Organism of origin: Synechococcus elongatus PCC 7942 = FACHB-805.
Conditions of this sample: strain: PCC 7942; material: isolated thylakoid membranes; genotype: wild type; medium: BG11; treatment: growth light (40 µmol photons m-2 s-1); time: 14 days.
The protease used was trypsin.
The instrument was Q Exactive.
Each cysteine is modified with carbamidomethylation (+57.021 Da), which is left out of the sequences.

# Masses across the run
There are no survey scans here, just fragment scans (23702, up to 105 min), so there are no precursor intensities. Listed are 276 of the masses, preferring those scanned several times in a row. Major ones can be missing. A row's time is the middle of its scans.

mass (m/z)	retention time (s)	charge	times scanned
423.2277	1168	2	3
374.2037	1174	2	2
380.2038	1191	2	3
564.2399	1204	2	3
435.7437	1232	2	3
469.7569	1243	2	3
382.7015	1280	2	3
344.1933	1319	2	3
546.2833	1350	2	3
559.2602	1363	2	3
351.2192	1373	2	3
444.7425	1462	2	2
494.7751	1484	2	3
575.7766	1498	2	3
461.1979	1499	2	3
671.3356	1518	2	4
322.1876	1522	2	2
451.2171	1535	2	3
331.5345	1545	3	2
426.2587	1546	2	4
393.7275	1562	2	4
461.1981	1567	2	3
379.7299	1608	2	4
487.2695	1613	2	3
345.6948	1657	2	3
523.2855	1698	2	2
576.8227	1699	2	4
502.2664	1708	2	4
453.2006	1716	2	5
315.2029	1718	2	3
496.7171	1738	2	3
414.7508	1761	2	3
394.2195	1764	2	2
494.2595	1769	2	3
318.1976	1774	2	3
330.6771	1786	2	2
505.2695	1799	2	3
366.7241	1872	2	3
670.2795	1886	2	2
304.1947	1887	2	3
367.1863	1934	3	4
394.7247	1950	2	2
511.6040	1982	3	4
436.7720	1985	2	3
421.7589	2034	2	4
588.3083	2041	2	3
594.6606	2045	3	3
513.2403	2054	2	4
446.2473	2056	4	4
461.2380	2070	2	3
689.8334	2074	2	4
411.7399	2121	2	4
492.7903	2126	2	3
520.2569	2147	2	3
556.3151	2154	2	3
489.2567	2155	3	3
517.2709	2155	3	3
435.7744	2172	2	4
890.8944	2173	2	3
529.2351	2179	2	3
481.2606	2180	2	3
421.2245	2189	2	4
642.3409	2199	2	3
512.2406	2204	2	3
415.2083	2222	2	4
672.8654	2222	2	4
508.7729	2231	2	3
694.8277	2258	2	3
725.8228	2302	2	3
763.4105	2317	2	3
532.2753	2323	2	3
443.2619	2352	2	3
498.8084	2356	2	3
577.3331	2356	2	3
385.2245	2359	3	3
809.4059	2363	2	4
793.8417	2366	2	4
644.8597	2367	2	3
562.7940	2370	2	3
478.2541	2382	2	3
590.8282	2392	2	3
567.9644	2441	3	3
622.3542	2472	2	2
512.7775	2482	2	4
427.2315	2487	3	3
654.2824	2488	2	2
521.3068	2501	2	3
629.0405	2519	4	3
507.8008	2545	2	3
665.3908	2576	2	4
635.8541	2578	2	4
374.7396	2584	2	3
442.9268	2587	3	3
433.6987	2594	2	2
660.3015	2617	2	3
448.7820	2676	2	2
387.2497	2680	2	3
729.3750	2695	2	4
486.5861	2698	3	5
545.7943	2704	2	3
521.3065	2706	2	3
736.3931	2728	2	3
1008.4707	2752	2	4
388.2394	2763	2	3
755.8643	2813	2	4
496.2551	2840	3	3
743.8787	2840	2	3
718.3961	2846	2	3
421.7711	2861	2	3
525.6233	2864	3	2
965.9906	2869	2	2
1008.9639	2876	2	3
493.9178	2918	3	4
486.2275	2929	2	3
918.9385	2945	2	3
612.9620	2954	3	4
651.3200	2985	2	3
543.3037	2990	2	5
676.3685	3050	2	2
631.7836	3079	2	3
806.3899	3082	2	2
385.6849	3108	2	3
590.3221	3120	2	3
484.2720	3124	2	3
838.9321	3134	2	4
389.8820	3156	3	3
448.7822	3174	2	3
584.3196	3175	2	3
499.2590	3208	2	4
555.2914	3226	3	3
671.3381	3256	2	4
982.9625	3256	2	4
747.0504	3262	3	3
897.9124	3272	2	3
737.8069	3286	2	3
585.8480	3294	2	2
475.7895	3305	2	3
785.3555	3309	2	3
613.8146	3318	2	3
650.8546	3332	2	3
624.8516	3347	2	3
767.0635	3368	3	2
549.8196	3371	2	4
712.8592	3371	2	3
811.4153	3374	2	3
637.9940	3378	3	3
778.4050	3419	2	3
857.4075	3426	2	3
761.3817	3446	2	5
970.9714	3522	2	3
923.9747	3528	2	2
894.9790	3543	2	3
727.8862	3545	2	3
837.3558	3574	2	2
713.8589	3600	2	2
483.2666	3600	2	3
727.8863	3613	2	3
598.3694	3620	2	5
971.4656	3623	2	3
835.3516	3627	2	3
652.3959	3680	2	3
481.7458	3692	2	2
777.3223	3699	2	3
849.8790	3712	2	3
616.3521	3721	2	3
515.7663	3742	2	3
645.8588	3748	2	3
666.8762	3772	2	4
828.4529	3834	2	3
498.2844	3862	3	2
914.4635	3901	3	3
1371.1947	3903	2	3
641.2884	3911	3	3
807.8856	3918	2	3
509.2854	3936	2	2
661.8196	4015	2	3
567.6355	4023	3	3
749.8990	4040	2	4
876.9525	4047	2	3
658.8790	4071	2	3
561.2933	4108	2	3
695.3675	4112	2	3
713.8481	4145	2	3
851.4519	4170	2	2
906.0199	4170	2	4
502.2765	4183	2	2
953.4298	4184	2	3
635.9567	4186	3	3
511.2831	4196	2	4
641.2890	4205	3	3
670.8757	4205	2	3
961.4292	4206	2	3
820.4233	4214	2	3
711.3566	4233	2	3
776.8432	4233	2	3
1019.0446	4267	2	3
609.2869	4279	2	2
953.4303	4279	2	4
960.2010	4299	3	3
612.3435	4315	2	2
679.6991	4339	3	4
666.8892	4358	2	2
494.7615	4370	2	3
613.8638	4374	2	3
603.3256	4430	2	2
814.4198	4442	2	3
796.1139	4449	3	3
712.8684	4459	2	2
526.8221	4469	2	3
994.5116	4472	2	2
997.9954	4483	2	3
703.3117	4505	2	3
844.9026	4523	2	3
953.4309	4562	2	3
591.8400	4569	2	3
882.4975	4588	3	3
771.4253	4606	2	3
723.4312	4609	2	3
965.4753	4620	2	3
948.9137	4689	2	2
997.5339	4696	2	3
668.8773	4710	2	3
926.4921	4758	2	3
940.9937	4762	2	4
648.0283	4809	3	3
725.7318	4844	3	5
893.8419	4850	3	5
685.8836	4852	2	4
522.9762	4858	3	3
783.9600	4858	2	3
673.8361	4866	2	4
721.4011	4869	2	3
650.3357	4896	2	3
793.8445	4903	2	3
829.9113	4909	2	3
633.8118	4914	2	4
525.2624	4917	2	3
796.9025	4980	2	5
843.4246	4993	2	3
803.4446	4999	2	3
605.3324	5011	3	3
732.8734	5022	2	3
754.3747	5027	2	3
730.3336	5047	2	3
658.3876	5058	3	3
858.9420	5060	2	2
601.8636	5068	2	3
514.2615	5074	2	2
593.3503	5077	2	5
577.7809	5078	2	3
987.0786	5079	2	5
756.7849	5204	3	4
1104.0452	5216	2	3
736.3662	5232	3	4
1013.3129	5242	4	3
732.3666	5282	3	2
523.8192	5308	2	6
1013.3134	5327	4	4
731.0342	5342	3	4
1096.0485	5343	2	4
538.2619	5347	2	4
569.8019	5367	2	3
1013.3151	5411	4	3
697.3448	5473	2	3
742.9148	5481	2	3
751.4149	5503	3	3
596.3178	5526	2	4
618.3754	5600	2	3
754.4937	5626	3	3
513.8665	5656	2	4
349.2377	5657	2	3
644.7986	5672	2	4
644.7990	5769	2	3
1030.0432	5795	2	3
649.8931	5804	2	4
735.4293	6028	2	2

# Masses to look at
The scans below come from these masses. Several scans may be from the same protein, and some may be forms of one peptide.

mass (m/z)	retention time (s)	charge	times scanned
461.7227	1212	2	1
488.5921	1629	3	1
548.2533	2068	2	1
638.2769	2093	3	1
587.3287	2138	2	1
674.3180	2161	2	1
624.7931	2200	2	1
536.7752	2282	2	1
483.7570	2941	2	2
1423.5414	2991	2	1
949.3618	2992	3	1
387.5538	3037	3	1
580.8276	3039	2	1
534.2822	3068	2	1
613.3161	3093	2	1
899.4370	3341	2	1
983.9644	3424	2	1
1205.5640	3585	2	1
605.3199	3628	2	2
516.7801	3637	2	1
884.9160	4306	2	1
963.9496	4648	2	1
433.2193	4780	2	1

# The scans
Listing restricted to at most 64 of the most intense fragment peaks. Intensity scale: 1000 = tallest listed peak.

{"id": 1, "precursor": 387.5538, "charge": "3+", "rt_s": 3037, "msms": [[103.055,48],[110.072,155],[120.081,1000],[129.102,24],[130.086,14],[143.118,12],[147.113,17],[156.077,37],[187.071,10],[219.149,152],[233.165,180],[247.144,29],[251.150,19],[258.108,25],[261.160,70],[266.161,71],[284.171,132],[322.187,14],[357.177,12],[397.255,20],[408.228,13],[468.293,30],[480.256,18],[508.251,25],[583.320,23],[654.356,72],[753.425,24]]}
Suggested sequence: FLFVADAIHK
Conf.: 0.99
Fragment assignments:
imm(H): 110.072
imm(F): 120.081
y1-18: 129.102
y1-17: 130.086
y1: 147.113
int. AD: 187.071
int. FV-28: 219.149
a2: 233.165
int. FV: 247.144
int. IH: 251.150
int. ADA: 258.108
b2: 261.160
y2-18: 266.161
y2: 284.171
int. AIH: 322.187
int. VADA: 357.177
y3: 397.255
b3: 408.228
y4: 468.293
y5: 583.320
y6: 654.356
y7: 753.425

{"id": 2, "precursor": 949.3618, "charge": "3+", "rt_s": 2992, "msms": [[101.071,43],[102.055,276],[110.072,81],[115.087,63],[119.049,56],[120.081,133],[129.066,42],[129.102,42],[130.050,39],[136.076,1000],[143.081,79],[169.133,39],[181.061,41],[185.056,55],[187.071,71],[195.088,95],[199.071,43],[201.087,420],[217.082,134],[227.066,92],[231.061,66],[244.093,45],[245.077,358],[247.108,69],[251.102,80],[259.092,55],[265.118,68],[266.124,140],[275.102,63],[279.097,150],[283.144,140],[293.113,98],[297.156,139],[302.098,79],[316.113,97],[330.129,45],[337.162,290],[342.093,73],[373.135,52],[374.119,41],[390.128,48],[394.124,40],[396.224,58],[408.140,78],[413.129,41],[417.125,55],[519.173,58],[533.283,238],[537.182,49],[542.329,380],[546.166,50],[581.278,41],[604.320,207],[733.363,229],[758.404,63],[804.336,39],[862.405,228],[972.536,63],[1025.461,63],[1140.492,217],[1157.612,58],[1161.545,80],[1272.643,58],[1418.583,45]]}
Suggested sequence: HGAAPVAEEYDYDGAEDEYEDDADEA
Conf.: 0.90
Fragment assignments:
int. GA-28: 101.071
imm(E): 102.055
imm(H): 110.072
int. AA-28: 115.087
int. GA: 129.066
imm(Y): 136.076
int. AA: 143.081
int. DA: 187.071
b2: 195.088
y2-18: 201.087
int. ED-28: 217.082
int. ED-18: 227.066
int. DD: 231.061
int. DGA: 244.093
int. ED: 245.077
int. YD-28: 251.102
int. EE: 259.092
int. EY-28: 265.118
b3: 266.124
int. EY-18: 275.102
int. YD: 279.097
int. EY: 293.113
int. GAAP: 297.156
int. DDA: 302.098
y3-18: 316.113
int. AEE: 330.129
b4: 337.162
int. DGAE: 373.135
int. EDE: 374.119
int. EYD-18: 390.128
int. DYD: 394.124
int. EYD: 408.140
int. DDAD: 417.125
b6: 533.283
int. EEYD: 537.182
b7: 604.320
b8: 733.363
b9: 862.405
b10: 1025.461
b11: 1140.492
b13: 1418.583

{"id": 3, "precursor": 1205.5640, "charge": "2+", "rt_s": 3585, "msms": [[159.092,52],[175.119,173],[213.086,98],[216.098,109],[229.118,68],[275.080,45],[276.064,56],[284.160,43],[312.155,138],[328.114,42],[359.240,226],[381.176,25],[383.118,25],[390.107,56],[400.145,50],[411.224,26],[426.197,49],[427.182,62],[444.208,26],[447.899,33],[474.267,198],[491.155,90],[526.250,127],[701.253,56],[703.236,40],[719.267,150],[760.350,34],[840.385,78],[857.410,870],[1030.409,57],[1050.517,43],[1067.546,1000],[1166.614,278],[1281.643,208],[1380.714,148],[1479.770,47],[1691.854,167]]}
Suggested sequence: LDTNCDPDVVDVPIPGNDDAIR
Conf.: 0.99
Fragment assignments:
y1: 175.119
int. DP: 213.086
int. TN: 216.098
b2: 229.118
int. NC: 275.080
int. CD: 276.064
b3-18: 312.155
int. DPD: 328.114
y3: 359.240
int. NCD: 390.107
int. PDVV: 411.224
b4-18: 426.197
b4-17: 427.182
b4: 444.208
y4: 474.267
int. DTNC: 491.155
int. PDVVD: 526.250
b6-18: 701.253
b6: 719.267
y7: 760.350
y8-17: 840.385
y8: 857.410
b9: 1030.409
y10-17: 1050.517
y10: 1067.546
y11: 1166.614
y12: 1281.643
y13: 1380.714
y14: 1479.770
y16: 1691.854

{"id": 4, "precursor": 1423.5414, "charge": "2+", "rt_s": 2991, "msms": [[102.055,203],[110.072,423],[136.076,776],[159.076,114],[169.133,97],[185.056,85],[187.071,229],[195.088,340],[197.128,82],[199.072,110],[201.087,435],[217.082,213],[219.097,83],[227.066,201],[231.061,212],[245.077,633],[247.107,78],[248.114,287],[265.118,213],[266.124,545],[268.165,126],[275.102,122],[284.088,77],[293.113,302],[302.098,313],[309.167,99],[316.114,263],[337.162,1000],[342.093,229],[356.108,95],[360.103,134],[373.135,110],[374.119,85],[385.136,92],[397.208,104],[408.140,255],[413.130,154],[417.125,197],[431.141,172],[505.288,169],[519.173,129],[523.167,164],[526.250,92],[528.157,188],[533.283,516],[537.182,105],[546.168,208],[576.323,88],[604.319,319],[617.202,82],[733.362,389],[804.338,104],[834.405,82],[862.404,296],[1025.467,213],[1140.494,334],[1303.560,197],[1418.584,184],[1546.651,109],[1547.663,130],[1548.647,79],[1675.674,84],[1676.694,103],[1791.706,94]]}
Same neutral mass as scan 2, in a different charge state and at about the same time. Recurring here: scan 2's b4, b6, b7, b8, b9, b10, b11 and b13.
Suggested sequence: HGAAPVAEEYDYDGAEDEYEDDADEA
Conf.: 0.99
Fragment assignments:
imm(E): 102.055
imm(H): 110.072
imm(Y): 136.076
int. DA-28: 159.076
int. PV-28: 169.133
int. DA: 187.071
b2: 195.088
int. PV: 197.128
y2-18: 201.087
int. ED-28: 217.082
y2: 219.097
int. ED-18: 227.066
int. DD: 231.061
int. ED: 245.077
b3-18: 248.114
int. EY-28: 265.118
b3: 266.124
int. APV: 268.165
int. EY-18: 275.102
int. EY: 293.113
int. DDA: 302.098
a4: 309.167
y3-18: 316.114
b4: 337.162
int. EDD-18: 342.093
int. EDE-18: 356.108
int. EDD: 360.103
int. DGAE: 373.135
int. EDE: 374.119
int. PVAE: 397.208
int. EYD: 408.140
int. DDAD: 417.125
int. EDDA: 431.141
a6: 505.288
int. YEDD: 523.167
int. PVAEE: 526.250
b6: 533.283
int. EEYD: 537.182
a7: 576.323
b7: 604.319
y6-18: 617.202
b8: 733.362
a9: 834.405
b9: 862.404
b10: 1025.467
b11: 1140.494
b12: 1303.560
b13: 1418.584
b15: 1546.651
b15 M+1: 1547.663
b16: 1675.674

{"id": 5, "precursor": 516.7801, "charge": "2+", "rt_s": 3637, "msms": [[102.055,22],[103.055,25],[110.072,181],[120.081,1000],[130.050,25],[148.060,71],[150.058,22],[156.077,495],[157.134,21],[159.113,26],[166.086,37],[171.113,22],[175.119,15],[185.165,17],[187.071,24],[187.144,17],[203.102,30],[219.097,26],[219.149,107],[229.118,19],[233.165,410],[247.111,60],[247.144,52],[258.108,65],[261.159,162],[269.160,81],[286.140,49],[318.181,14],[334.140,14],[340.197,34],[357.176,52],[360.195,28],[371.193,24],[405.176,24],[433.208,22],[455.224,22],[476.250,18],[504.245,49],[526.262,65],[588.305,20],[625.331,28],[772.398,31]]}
Compared with scan 1, the neutral mass is about 128.09 Da lighter. Shared peaks include that scan's b2. Moved by the same mass: that scan's y2 to 156.077 (y1 here), y3 to 269.160 (y2 here), y4 to 340.197 (y3 here), y5 to 455.224 (y4 here), y6 to 526.262 (y5 here).
Suggested sequence: FLFVADAIH
Conf.: 0.99
Fragment assignments:
imm(H): 110.072
imm(F): 120.081
y1: 156.077
int. VA: 171.113
int. AD: 187.071
int. FV-28: 219.149
a2: 233.165
int. FV: 247.144
int. ADA: 258.108
b2: 261.159
y2: 269.160
int. VAD: 286.140
int. FVA: 318.181
y3: 340.197
int. VADA: 357.176
int. ADAI: 371.193
int. FVAD: 433.208
y4: 455.224
y5: 526.262
y6: 625.331
y7: 772.398

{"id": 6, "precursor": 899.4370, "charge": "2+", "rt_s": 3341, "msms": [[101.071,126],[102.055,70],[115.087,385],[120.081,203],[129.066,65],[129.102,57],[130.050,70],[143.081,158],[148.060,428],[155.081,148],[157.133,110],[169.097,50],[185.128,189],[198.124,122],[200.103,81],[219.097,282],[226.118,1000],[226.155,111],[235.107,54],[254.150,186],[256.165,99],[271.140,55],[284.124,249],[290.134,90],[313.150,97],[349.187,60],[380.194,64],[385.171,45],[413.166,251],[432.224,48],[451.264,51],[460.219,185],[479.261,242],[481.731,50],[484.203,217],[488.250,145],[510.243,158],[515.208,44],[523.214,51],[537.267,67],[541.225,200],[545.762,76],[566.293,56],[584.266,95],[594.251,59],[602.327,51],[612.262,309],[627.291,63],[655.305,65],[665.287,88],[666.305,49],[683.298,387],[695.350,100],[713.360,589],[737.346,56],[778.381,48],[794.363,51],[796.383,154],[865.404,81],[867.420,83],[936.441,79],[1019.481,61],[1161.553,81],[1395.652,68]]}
Suggested sequence: FSPQPGVPADEAGAAIAAE
Conf.: 0.90
Fragment assignments:
imm(Q): 101.071
imm(E): 102.055
imm(F): 120.081
y1-18: 130.050
y1: 148.060
int. AGA: 200.103
y2: 219.097
b2: 235.107
int. PGV: 254.150
int. AAI: 256.165
int. AGAA: 271.140
int. PAD: 284.124
y3: 290.134
int. SPQ: 313.150
int. PQPG: 380.194
int. PADE: 413.166
a4: 432.224
b4: 460.219
int. PQPGV: 479.261
int. PADEA: 484.203
int. PGVPAD: 537.267
int. PADEAG: 541.225
b7-18: 695.350
b7: 713.360
b15: 1395.652

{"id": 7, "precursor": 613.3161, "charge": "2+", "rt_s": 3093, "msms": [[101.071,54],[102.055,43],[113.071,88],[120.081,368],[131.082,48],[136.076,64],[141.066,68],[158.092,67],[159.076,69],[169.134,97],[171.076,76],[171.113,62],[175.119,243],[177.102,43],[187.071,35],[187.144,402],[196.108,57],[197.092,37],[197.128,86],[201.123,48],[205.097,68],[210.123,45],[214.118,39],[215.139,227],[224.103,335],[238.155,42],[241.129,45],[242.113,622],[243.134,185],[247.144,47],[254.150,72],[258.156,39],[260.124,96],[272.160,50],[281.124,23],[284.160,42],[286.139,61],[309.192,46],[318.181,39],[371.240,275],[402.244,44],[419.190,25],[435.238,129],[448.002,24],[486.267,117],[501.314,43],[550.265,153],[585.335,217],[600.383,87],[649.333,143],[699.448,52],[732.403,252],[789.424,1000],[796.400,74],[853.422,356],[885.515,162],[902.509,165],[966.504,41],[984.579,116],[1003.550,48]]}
Suggested sequence: ASTLGFVDLM(+15.99)R
Conf.: 0.99
Fragment assignments:
imm(F): 120.081
a2: 131.082
b2-18: 141.066
y1-17: 158.092
b2: 159.076
y1: 175.119
b3-18: 242.113
int. TLG-18: 254.150
y2-64: 258.156
b3: 260.124
int. TLG: 272.160
int. LGF: 318.181
y3-64: 371.240
int. GFVD: 419.190
y3: 435.238
y4-64: 486.267
y4: 550.265
y5-64: 585.335
y5: 649.333
y6-64: 732.403
y7-64: 789.424
y6: 796.400
y7: 853.422
y8-64: 902.509
y8: 966.504
y9-64: 1003.550
Apparently also in the isolation window: LEVGEVVVGAVR, 2+, precursor 613.86. Ions: b2 243.134, y4 402.244, y5 501.314, y6 600.383, y7 699.448, y9 885.515, y10 984.579

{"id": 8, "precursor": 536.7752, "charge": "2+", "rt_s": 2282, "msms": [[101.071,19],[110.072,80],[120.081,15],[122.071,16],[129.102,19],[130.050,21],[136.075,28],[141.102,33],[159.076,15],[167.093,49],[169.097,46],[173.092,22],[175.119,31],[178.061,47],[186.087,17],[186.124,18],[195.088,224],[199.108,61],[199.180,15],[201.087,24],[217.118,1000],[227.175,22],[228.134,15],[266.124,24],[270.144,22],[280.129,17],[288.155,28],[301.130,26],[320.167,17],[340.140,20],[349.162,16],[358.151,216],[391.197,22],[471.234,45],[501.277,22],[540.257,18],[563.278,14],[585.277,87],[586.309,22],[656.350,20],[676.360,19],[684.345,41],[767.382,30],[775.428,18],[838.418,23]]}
Suggested sequence: GHYLNVTAPT
Conf.: 0.99
Fragment assignments:
imm(H): 110.072
imm(Y): 136.075
int. AP-28: 141.102
a2: 167.093
int. AP: 169.097
int. TA: 173.092
b2: 195.088
y2-18: 199.108
y2: 217.118
int. LN: 228.134
y3-18: 270.144
y3: 288.155
int. HY: 301.130
b3-18: 340.140
b3: 358.151
int. YLN: 391.197
b4: 471.234
b5: 585.277
a6: 656.350
b6: 684.345
b7-18: 767.382
b8-18: 838.418

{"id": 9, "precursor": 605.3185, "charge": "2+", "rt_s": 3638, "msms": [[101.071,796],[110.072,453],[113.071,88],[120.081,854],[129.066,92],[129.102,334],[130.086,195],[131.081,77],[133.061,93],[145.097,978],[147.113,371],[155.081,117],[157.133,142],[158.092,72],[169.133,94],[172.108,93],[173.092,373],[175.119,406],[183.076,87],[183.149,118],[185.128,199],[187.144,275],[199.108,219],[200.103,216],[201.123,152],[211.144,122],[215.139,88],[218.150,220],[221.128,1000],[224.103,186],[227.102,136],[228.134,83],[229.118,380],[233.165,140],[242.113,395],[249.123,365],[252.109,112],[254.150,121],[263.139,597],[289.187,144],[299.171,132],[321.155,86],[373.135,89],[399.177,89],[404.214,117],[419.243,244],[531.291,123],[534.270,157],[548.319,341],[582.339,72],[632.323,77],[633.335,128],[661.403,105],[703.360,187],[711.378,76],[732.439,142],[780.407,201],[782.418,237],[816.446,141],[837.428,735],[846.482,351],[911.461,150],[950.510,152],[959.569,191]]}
Compared with scan 7, the neutral mass is about 16.00 Da lighter. Shared peaks include that scan's y1. Shifted by that mass: that scan's y3 to 419.243, y4 to 534.270, y5 to 633.335, y6 to 780.407, y7 to 837.428.
Suggested sequence: ASTLGFVDLMR
Conf.: 0.95
Fragment assignments:
imm(F): 120.081
a2: 131.081
y1-17: 158.092
y1: 175.119
b3-18: 242.113
y3: 419.243
y4: 534.270
y5: 633.335
y6: 780.407
y7: 837.428
y8: 950.510
Apparently also in the isolation window: TFINALPIYR, 2+, precursor 604.35. Ions: b2 249.123, y4 548.319, y5 661.403, y6 732.439, y7 846.482, y8 959.569

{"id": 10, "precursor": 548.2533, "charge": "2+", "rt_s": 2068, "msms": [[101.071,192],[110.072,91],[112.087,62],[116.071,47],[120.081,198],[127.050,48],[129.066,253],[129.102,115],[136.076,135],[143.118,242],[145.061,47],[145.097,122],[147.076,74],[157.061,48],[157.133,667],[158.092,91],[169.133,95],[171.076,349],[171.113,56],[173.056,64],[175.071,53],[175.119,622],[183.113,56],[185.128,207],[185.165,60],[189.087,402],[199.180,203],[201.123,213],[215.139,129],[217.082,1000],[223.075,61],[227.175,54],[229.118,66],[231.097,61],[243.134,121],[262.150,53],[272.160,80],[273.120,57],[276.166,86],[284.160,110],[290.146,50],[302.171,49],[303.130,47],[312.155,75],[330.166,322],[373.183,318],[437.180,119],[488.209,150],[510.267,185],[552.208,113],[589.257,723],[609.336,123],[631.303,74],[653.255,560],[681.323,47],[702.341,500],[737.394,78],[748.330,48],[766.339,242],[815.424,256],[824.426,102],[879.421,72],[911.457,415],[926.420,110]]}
Suggested sequence: TDLLTDM(+15.99)DR
Conf.: 0.99
Fragment assignments:
imm(R-17): 112.087
y1-17: 158.092
y1: 175.119
a2: 189.087
b2: 217.082
y2-17: 273.120
y2: 290.146
a3: 302.171
b3-18: 312.155
b3: 330.166
y3-64: 373.183
y3: 437.180
y4-64: 488.209
y4: 552.208
y5-64: 589.257
y5: 653.255
y6-64: 702.341
y6-18: 748.330
y6: 766.339
y7-64: 815.424
y7: 879.421

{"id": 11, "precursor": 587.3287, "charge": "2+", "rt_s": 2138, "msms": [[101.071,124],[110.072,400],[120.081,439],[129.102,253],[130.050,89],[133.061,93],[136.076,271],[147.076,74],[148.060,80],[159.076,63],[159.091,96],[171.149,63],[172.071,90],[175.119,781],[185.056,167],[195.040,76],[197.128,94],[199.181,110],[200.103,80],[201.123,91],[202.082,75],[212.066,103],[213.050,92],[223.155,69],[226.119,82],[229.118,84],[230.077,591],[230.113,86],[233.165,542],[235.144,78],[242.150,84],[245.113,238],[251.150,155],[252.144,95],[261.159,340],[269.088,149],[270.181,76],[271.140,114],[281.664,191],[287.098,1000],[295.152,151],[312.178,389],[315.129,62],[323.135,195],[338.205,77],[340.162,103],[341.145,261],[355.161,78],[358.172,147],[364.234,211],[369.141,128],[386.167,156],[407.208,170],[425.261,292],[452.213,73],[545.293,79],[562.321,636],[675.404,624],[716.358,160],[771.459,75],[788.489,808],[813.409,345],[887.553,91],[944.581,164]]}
Suggested sequence: DNGVLLHIHR
Conf.: 0.99
Fragment assignments:
imm(H): 110.072
int. NG: 172.071
y1: 175.119
a2: 202.082
b2-18: 212.066
b2-17: 213.050
int. LH-28: 223.155
b2: 230.077
int. LH: 251.150
b3-18: 269.088
int. GVL: 270.181
int. NGV: 271.140
b3: 287.098
y2-17: 295.152
y2: 312.178
y5^2: 338.205
a4: 358.172
int. LLH: 364.234
b4-17: 369.141
b4: 386.167
y3: 425.261
y4-17: 545.293
y4: 562.321
y5: 675.404
y6-17: 771.459
y6: 788.489
y7: 887.553
y8: 944.581

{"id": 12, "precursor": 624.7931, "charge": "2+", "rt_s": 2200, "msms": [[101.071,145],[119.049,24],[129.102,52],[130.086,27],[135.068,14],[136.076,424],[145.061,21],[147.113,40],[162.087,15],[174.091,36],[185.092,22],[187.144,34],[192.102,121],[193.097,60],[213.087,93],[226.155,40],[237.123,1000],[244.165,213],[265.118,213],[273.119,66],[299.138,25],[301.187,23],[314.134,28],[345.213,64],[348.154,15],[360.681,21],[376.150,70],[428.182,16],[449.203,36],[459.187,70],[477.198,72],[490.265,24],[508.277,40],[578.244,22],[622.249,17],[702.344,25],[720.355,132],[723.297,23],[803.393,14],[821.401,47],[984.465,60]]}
Suggested sequence: TYYTPDYTPK
Conf.: 0.99
Fragment assignments:
y1-18: 129.102
y1-17: 130.086
imm(Y): 136.076
y1: 147.113
int. PD-28: 185.092
int. PD: 213.087
y2-18: 226.155
a2: 237.123
y2: 244.165
b2: 265.118
int. TPD: 314.134
y3: 345.213
y6^2: 360.681
int. PDY: 376.150
b3: 428.182
int. YTPD: 477.198
y4-18: 490.265
y4: 508.277
y6-18: 702.344
y6: 720.355
b6-18: 723.297
y7-18: 803.393
y7: 821.401
y8: 984.465

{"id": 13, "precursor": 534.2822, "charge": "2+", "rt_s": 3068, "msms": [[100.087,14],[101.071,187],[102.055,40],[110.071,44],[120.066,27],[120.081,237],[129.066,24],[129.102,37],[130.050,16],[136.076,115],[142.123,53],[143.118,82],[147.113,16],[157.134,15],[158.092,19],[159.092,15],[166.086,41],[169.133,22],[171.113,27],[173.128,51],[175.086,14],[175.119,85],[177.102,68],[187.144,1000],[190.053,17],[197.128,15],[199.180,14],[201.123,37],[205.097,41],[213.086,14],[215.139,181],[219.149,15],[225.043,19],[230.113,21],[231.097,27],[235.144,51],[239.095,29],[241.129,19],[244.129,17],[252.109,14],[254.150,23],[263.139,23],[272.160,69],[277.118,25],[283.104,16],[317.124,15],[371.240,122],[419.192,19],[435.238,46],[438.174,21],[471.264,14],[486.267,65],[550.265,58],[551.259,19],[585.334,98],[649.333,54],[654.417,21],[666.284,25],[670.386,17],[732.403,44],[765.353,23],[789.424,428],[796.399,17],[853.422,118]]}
Compared with scan 7, the neutral mass is about 158.07 Da lighter. The peaks in common include that scan's y1, y3, y4, y5, y6 and y7.
Suggested sequence: TLGFVDLM(+15.99)R
Conf.: 0.99
Fragment assignments:
imm(F): 120.081
int. LG-28: 143.118
y1-17: 158.092
int. LG: 171.113
y1: 175.119
int. GF-28: 177.102
a2: 187.144
b2-18: 197.128
int. GF: 205.097
b2: 215.139
b3-18: 254.150
b3: 272.160
y3-64: 371.240
int. GFVD: 419.192
y3: 435.238
y4-64: 486.267
y4: 550.265
y5-64: 585.334
y5: 649.333
y6-64: 732.403
y7-64: 789.424
y6: 796.399
y7: 853.422

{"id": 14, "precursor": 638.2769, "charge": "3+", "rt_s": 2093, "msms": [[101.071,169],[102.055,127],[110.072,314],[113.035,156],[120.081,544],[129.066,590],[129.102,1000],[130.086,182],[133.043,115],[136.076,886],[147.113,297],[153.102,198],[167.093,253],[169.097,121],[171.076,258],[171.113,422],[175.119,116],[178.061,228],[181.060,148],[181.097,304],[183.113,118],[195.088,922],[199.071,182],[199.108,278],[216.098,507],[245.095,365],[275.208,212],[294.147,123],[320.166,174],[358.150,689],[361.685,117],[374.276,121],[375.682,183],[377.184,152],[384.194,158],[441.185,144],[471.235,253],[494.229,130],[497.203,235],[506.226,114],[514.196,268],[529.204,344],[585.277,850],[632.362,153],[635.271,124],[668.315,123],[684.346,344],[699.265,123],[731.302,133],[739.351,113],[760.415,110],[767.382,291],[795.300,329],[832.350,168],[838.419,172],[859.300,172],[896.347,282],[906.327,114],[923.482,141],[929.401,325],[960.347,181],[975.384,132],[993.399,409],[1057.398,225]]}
Relative to scan 8, this peptide measures about 840.27 Da heavier. Recurring here: scan 8's b2, b3, b4, b5 and b6. Shifted by that mass: that scan's y2 to 1057.398 (y8 here).
Suggested sequence: GHYLNVTAPTCEEM(+15.99)M(+15.99)K
Conf.: 0.99
Fragment assignments:
imm(E): 102.055
imm(H): 110.072
y1-18: 129.102
y1-17: 130.086
imm(C(cam)): 133.043
imm(Y): 136.076
y1: 147.113
a2: 167.093
int. AP: 169.097
int. PT-28: 171.113
int. PT-18: 181.097
b2: 195.088
int. PT: 199.108
y2: 294.147
b3: 358.150
y3-64: 377.184
b7-18^2: 384.194
y3: 441.185
b4: 471.235
y8-64^2: 497.203
y4-64: 506.226
y8^2: 529.204
b5: 585.277
y5-64: 635.271
b6: 684.346
y5: 699.265
b7-18: 767.382
y6-64: 795.300
b8-18: 838.419
y6: 859.300
y7-64: 896.347
y7: 960.347
y8-64: 993.399
y8: 1057.398

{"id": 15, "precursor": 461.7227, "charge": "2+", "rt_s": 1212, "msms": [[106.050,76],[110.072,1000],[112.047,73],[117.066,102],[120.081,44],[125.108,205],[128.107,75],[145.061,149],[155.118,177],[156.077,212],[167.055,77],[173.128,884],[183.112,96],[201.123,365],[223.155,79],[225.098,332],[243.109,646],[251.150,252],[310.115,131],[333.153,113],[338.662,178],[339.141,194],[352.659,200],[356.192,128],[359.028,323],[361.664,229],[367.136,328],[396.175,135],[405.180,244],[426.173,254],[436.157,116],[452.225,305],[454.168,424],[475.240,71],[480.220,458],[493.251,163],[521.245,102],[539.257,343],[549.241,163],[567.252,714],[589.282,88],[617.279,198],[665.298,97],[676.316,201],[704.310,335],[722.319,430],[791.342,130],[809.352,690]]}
Suggested sequence: LSGGDHLHS
Conf.: 0.99
Fragment assignments:
y1: 106.050
imm(H): 110.072
int. SG-28: 117.066
int. SG: 145.061
a2: 173.128
b2-18: 183.112
b2: 201.123
int. HL-28: 223.155
y2-18: 225.098
y2: 243.109
int. HL: 251.150
int. GDH: 310.115
y6^2: 333.153
y7-18^2: 352.659
y3: 356.192
y7^2: 361.664
int. GGDH: 367.136
y8-18^2: 396.175
y8^2: 405.180
y4-18: 475.240
y4: 493.251
a6: 539.257
b6-18: 549.241
b6: 567.252
y6: 665.298
y7-18: 704.310
y7: 722.319
y8-18: 791.342
y8: 809.352

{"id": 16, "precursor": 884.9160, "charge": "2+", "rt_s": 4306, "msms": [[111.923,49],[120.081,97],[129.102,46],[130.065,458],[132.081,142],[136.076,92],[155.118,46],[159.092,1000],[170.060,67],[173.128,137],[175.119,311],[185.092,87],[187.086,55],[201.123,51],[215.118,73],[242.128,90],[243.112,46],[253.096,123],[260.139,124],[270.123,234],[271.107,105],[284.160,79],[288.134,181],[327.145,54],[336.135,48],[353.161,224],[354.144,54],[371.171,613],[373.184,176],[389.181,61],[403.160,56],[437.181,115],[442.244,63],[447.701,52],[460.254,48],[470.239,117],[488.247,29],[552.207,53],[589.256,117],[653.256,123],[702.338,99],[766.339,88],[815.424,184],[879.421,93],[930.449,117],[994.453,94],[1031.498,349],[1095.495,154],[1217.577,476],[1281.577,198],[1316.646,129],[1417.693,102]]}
Against scan 10, this peptide measures about 673.33 Da heavier. The peaks in common include scan 10's y1, y3, y4, y5, y6 and y7.
Suggested sequence: WTTVWTDLLTDM(+15.99)DR
Conf.: 0.99
Fragment assignments:
imm(W): 159.092
int. TV-28: 173.128
y1: 175.119
int. TV: 201.123
a2: 260.139
b2-18: 270.123
b2: 288.134
b3-18: 371.171
y3-64: 373.184
b3: 389.181
int. WTD: 403.160
y3: 437.181
a4: 460.254
b4-18: 470.239
b4: 488.247
y4: 552.207
y5-64: 589.256
y5: 653.256
y6-64: 702.338
y6: 766.339
y7-64: 815.424
y7: 879.421
y8-64: 930.449
y8: 994.453
y9-64: 1031.498
y9: 1095.495
y10-64: 1217.577
y10: 1281.577
y11-64: 1316.646
y12-64: 1417.693

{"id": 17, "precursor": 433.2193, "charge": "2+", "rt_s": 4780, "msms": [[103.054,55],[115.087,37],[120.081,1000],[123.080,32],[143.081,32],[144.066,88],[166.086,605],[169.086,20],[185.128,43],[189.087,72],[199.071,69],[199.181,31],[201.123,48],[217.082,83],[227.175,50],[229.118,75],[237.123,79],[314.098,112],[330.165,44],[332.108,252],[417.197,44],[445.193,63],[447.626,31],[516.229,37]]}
Suggested sequence: DTDLLAAF
Conf.: 0.98
Fragment assignments:
int. AA-28: 115.087
imm(F): 120.081
int. AA: 143.081
y1: 166.086
int. LA: 185.128
a2: 189.087
b2-18: 199.071
int. LL-28: 199.181
int. DL-28: 201.123
b2: 217.082
int. LL: 227.175
int. DL: 229.118
y2: 237.123
b3-18: 314.098
int. TDL: 330.165
b3: 332.108
a4: 417.197
b4: 445.193

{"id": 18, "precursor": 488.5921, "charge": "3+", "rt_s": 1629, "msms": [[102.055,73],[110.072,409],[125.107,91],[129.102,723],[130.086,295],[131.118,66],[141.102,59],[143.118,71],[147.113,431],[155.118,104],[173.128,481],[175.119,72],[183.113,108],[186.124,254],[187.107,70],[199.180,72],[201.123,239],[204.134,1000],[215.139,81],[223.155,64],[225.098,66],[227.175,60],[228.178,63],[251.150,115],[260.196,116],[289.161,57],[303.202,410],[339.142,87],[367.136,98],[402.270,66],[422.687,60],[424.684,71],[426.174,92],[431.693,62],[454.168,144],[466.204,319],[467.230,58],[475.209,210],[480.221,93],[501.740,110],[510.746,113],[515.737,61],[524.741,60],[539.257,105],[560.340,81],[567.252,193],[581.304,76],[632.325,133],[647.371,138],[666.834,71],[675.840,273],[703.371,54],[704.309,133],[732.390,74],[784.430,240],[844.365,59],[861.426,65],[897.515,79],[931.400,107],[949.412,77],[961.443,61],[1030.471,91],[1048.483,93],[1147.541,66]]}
Compared with scan 15, this peptide measures about 541.32 Da heavier. Recurring here: that scan's b2 and b6. Moved by the same mass, divided by the ion's charge: scan 15's y1 to 647.371 (y7 here), y2 to 784.430 (y8 here), y3 to 897.515 (y9 here), y7^2 to 632.325 (y13^2 here), y8^2 to 675.840 (y14^2 here).
Suggested sequence: LSGGDHLHSGTVVGK
Conf.: 0.99
Fragment assignments:
imm(H): 110.072
y1-18: 129.102
y1-17: 130.086
y1: 147.113
a2: 173.128
b2-18: 183.113
y2-18: 186.124
y2-17: 187.107
b2: 201.123
y2: 204.134
int. HL-28: 223.155
int. HS: 225.098
int. HL: 251.150
y3: 303.202
int. GGDH: 367.136
y4: 402.270
a6: 539.257
y6: 560.340
b6: 567.252
y13^2: 632.325
y7: 647.371
y14-18^2: 666.834
y14^2: 675.840
y8: 784.430
y9: 897.515
b10: 961.443

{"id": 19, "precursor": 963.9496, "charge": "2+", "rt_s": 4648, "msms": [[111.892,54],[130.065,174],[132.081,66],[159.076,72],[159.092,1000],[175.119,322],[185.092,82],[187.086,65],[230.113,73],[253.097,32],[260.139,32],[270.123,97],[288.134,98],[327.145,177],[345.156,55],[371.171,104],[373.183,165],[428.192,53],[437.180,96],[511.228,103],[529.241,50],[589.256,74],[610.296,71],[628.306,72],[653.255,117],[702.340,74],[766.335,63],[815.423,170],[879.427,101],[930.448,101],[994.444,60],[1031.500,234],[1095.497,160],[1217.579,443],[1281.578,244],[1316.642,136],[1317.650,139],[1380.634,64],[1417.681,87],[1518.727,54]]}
Compared with scan 16, the neutral mass is about 158.07 Da heavier. The peaks in common include scan 16's y1, y3, y5, y6, y7, y8, y9 and y10.
Suggested sequence: GTWTTVWTDLLTDM(+15.99)DR
Conf.: 0.99
Fragment assignments:
b2: 159.076
imm(W): 159.092
y1: 175.119
int. TW-28: 260.139
int. TW-18: 270.123
int. TW: 288.134
b3-18: 327.145
b3: 345.156
y3-64: 373.183
b4-18: 428.192
y3: 437.180
b5-18: 529.241
y5-64: 589.256
b6-18: 628.306
y5: 653.255
y6-64: 702.340
y6: 766.335
y7-64: 815.423
y7: 879.427
y8-64: 930.448
y8: 994.444
y9-64: 1031.500
y9: 1095.497
y10-64: 1217.579
y10: 1281.578
y11-64: 1316.642
y11-64 M+1: 1317.650
y11: 1380.634

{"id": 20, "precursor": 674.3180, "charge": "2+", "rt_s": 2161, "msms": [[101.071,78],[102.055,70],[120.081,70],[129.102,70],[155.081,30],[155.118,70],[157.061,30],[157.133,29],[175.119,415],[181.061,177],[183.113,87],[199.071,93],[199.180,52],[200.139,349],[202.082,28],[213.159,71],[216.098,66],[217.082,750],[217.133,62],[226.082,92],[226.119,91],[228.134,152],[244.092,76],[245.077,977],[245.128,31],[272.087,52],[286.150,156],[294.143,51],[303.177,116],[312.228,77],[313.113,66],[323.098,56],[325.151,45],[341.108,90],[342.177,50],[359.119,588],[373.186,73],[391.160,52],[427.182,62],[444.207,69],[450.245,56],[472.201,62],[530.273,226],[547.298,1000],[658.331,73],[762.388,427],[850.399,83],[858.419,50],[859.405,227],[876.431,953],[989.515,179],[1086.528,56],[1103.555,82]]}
Suggested sequence: DENINSQPFQR
Conf.: 0.99
Fragment assignments:
imm(Q): 101.071
imm(E): 102.055
imm(F): 120.081
y1: 175.119
int. NI-28: 200.139
int. NS: 202.082
int. SQ: 216.098
a2: 217.082
int. PF-28: 217.133
int. EN-18: 226.082
int. QP: 226.119
int. NI: 228.134
int. EN: 244.092
b2: 245.077
int. PF: 245.128
y2-17: 286.150
y2: 303.177
b3-18: 341.108
int. NIN: 342.177
b3: 359.119
y6-17^2: 373.186
a4: 444.207
y3: 450.245
b4: 472.201
y4-17: 530.273
y4: 547.298
y5-17: 658.331
y6: 762.388
y7-18: 858.419
y7-17: 859.405
y7: 876.431
y8: 989.515
y9-17: 1086.528
y9: 1103.555

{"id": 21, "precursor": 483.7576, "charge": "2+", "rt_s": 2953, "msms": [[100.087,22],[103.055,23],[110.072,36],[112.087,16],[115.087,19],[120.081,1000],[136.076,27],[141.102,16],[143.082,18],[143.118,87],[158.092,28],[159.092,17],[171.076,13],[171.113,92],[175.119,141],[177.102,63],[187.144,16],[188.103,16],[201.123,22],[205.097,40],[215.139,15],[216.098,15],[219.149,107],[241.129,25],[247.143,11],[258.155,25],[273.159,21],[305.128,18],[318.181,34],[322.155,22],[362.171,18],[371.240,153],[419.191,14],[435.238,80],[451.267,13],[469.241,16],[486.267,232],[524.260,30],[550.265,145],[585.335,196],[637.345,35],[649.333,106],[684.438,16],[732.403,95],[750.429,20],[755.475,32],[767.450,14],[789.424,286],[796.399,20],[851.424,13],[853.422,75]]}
Relative to scan 13, the neutral mass is about 101.05 Da lighter. The peaks in common include scan 13's y1, y3, y4, y5, y6 and y7. Moved by the same mass: scan 13's b3 to 171.113 (b2 here).
Suggested sequence: LGFVDLM(+15.99)R
Conf.: 0.99
Fragment assignments:
imm(R-17): 112.087
imm(F): 120.081
a2: 143.118
y1-17: 158.092
b2: 171.113
y1: 175.119
int. GF-28: 177.102
int. GF: 205.097
int. FV-28: 219.149
int. FV: 247.143
y2-64: 258.155
y2-17: 305.128
b3: 318.181
y2: 322.155
int. FVD: 362.171
y3-64: 371.240
int. GFVD: 419.191
y3: 435.238
y4-64: 486.267
y4: 550.265
y5-64: 585.335
y5: 649.333
y6-64: 732.403
y7-64: 789.424
y6: 796.399
y7: 853.422

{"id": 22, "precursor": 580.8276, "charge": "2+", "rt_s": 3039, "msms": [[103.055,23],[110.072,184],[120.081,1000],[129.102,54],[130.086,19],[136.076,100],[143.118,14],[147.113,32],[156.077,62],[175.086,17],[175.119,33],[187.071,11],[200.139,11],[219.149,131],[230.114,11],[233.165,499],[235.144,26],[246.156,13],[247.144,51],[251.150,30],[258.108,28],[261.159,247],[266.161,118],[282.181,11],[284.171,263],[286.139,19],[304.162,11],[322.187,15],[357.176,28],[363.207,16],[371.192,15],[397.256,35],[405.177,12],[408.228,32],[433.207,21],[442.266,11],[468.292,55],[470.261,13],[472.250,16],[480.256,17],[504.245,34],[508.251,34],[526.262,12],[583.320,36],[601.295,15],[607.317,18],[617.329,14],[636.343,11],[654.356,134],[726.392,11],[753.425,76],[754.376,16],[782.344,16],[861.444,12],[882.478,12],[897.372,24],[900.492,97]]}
Same neutral mass as scan 1, in a different charge state and at about the same time. Recurring here: scan 1's b3, y1, y2, y3, y4, y5, y6 and y7.
Suggested sequence: FLFVADAIHK
Conf.: 0.99
Fragment assignments:
imm(H): 110.072
imm(F): 120.081
y1-18: 129.102
y1-17: 130.086
y1: 147.113
int. AD: 187.071
int. FV-28: 219.149
a2: 233.165
int. FV: 247.144
int. IH: 251.150
int. ADA: 258.108
b2: 261.159
y2-18: 266.161
y2: 284.171
int. VAD: 286.139
int. AIH: 322.187
int. VADA: 357.176
int. ADAI: 371.192
y3: 397.256
b3: 408.228
int. FVAD: 433.207
y4: 468.292
y5: 583.320
y6-18: 636.343
y6: 654.356
y7: 753.425
y8-18: 882.478
y8: 900.492

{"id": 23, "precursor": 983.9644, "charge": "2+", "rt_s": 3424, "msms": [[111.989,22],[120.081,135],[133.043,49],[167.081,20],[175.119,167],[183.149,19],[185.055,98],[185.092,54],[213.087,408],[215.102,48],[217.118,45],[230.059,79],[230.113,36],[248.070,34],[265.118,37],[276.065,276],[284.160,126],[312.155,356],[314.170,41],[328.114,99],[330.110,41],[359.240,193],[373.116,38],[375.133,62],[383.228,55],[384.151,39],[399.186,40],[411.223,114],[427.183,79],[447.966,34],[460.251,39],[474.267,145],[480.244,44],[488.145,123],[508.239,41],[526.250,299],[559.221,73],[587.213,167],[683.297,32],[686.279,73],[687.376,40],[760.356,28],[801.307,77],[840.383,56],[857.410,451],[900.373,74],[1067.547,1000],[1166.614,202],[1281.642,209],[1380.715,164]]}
Compared with scan 3, this peptide measures about 443.20 Da lighter. The peaks in common include that scan's y3, y4, y7, y8, y10, y11, y12 and y13. Shifted by that mass: scan 3's b6 to 276.065 (b2 here), b9 to 587.213 (b5 here).
Suggested sequence: CDPDVVDVPIPGNDDAIR
Conf.: 0.99
Fragment assignments:
a1: 133.043
y1: 175.119
int. DP-28: 185.092
int. DP: 213.087
int. DV: 215.102
a2: 248.070
b2: 276.065
int. PDV: 312.155
int. DVV: 314.170
int. DPD: 328.114
y3: 359.240
b3: 373.116
int. PGND: 384.151
int. PDVV: 411.223
int. DPDV: 427.183
y4: 474.267
b4: 488.145
int. PDVVD: 526.250
a5: 559.221
b5: 587.213
b6: 686.279
y7: 760.356
b7: 801.307
y8-17: 840.383
y8: 857.410
b8: 900.373
y10: 1067.547
y11: 1166.614
y12: 1281.642
y13: 1380.715

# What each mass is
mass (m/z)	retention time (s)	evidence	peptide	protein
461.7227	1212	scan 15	LSGGDHLHS	cbbL
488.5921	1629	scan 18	LSGGDHLHSGTVVGK	cbbL
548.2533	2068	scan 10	TDLLTDM(+15.99)DR	cbbL
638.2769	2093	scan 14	GHYLNVTAPTCEEM(+15.99)M(+15.99)K	cbbL
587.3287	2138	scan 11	DNGVLLHIHR	cbbL
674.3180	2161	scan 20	DENINSQPFQR	cbbL
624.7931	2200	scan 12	TYYTPDYTPK	cbbL
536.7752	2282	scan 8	GHYLNVTAPT	cbbL
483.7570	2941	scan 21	LGFVDLM(+15.99)R	cbbL
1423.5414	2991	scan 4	HGAAPVAEEYDYDGAEDEYEDDADEA	rpsB
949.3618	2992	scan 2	HGAAPVAEEYDYDGAEDEYEDDADEA	rpsB
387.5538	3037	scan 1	FLFVADAIHK	cbbL
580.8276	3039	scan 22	FLFVADAIHK	cbbL
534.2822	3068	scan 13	TLGFVDLM(+15.99)R	cbbL
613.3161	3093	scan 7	ASTLGFVDLM(+15.99)R	cbbL
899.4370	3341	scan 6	FSPQPGVPADEAGAAIAAE	cbbL
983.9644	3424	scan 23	CDPDVVDVPIPGNDDAIR	rpsB
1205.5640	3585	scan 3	LDTNCDPDVVDVPIPGNDDAIR	rpsB
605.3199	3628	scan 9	ASTLGFVDLMR	cbbL
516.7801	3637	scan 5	FLFVADAIH	cbbL
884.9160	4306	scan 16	WTTVWTDLLTDM(+15.99)DR	cbbL
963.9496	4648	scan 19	GTWTTVWTDLLTDM(+15.99)DR	cbbL
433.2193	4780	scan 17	DTDLLAAF	cbbL

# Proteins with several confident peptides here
- Scans 1, 5, 6, 7, 8, 9, 10, 11, 12, 13, 14, 15, 16, 17, 18, 19, 20, 21 and 22: 17 peptides of Ribulose bisphosphate carboxylase large chain (cbbL, Q31NB3). These scans cover residues 20-37, 39-57, 61-76, 200-210, 215-224, 234-249, 283-292, 317-331 and 337-347 of its 472 residues.
- Scans 2, 3, 4 and 23: 3 peptides of Small ribosomal subunit protein uS2 (rpsB, Q31K59). These scans cover residues 187-208 and 226-251 of its 251 residues.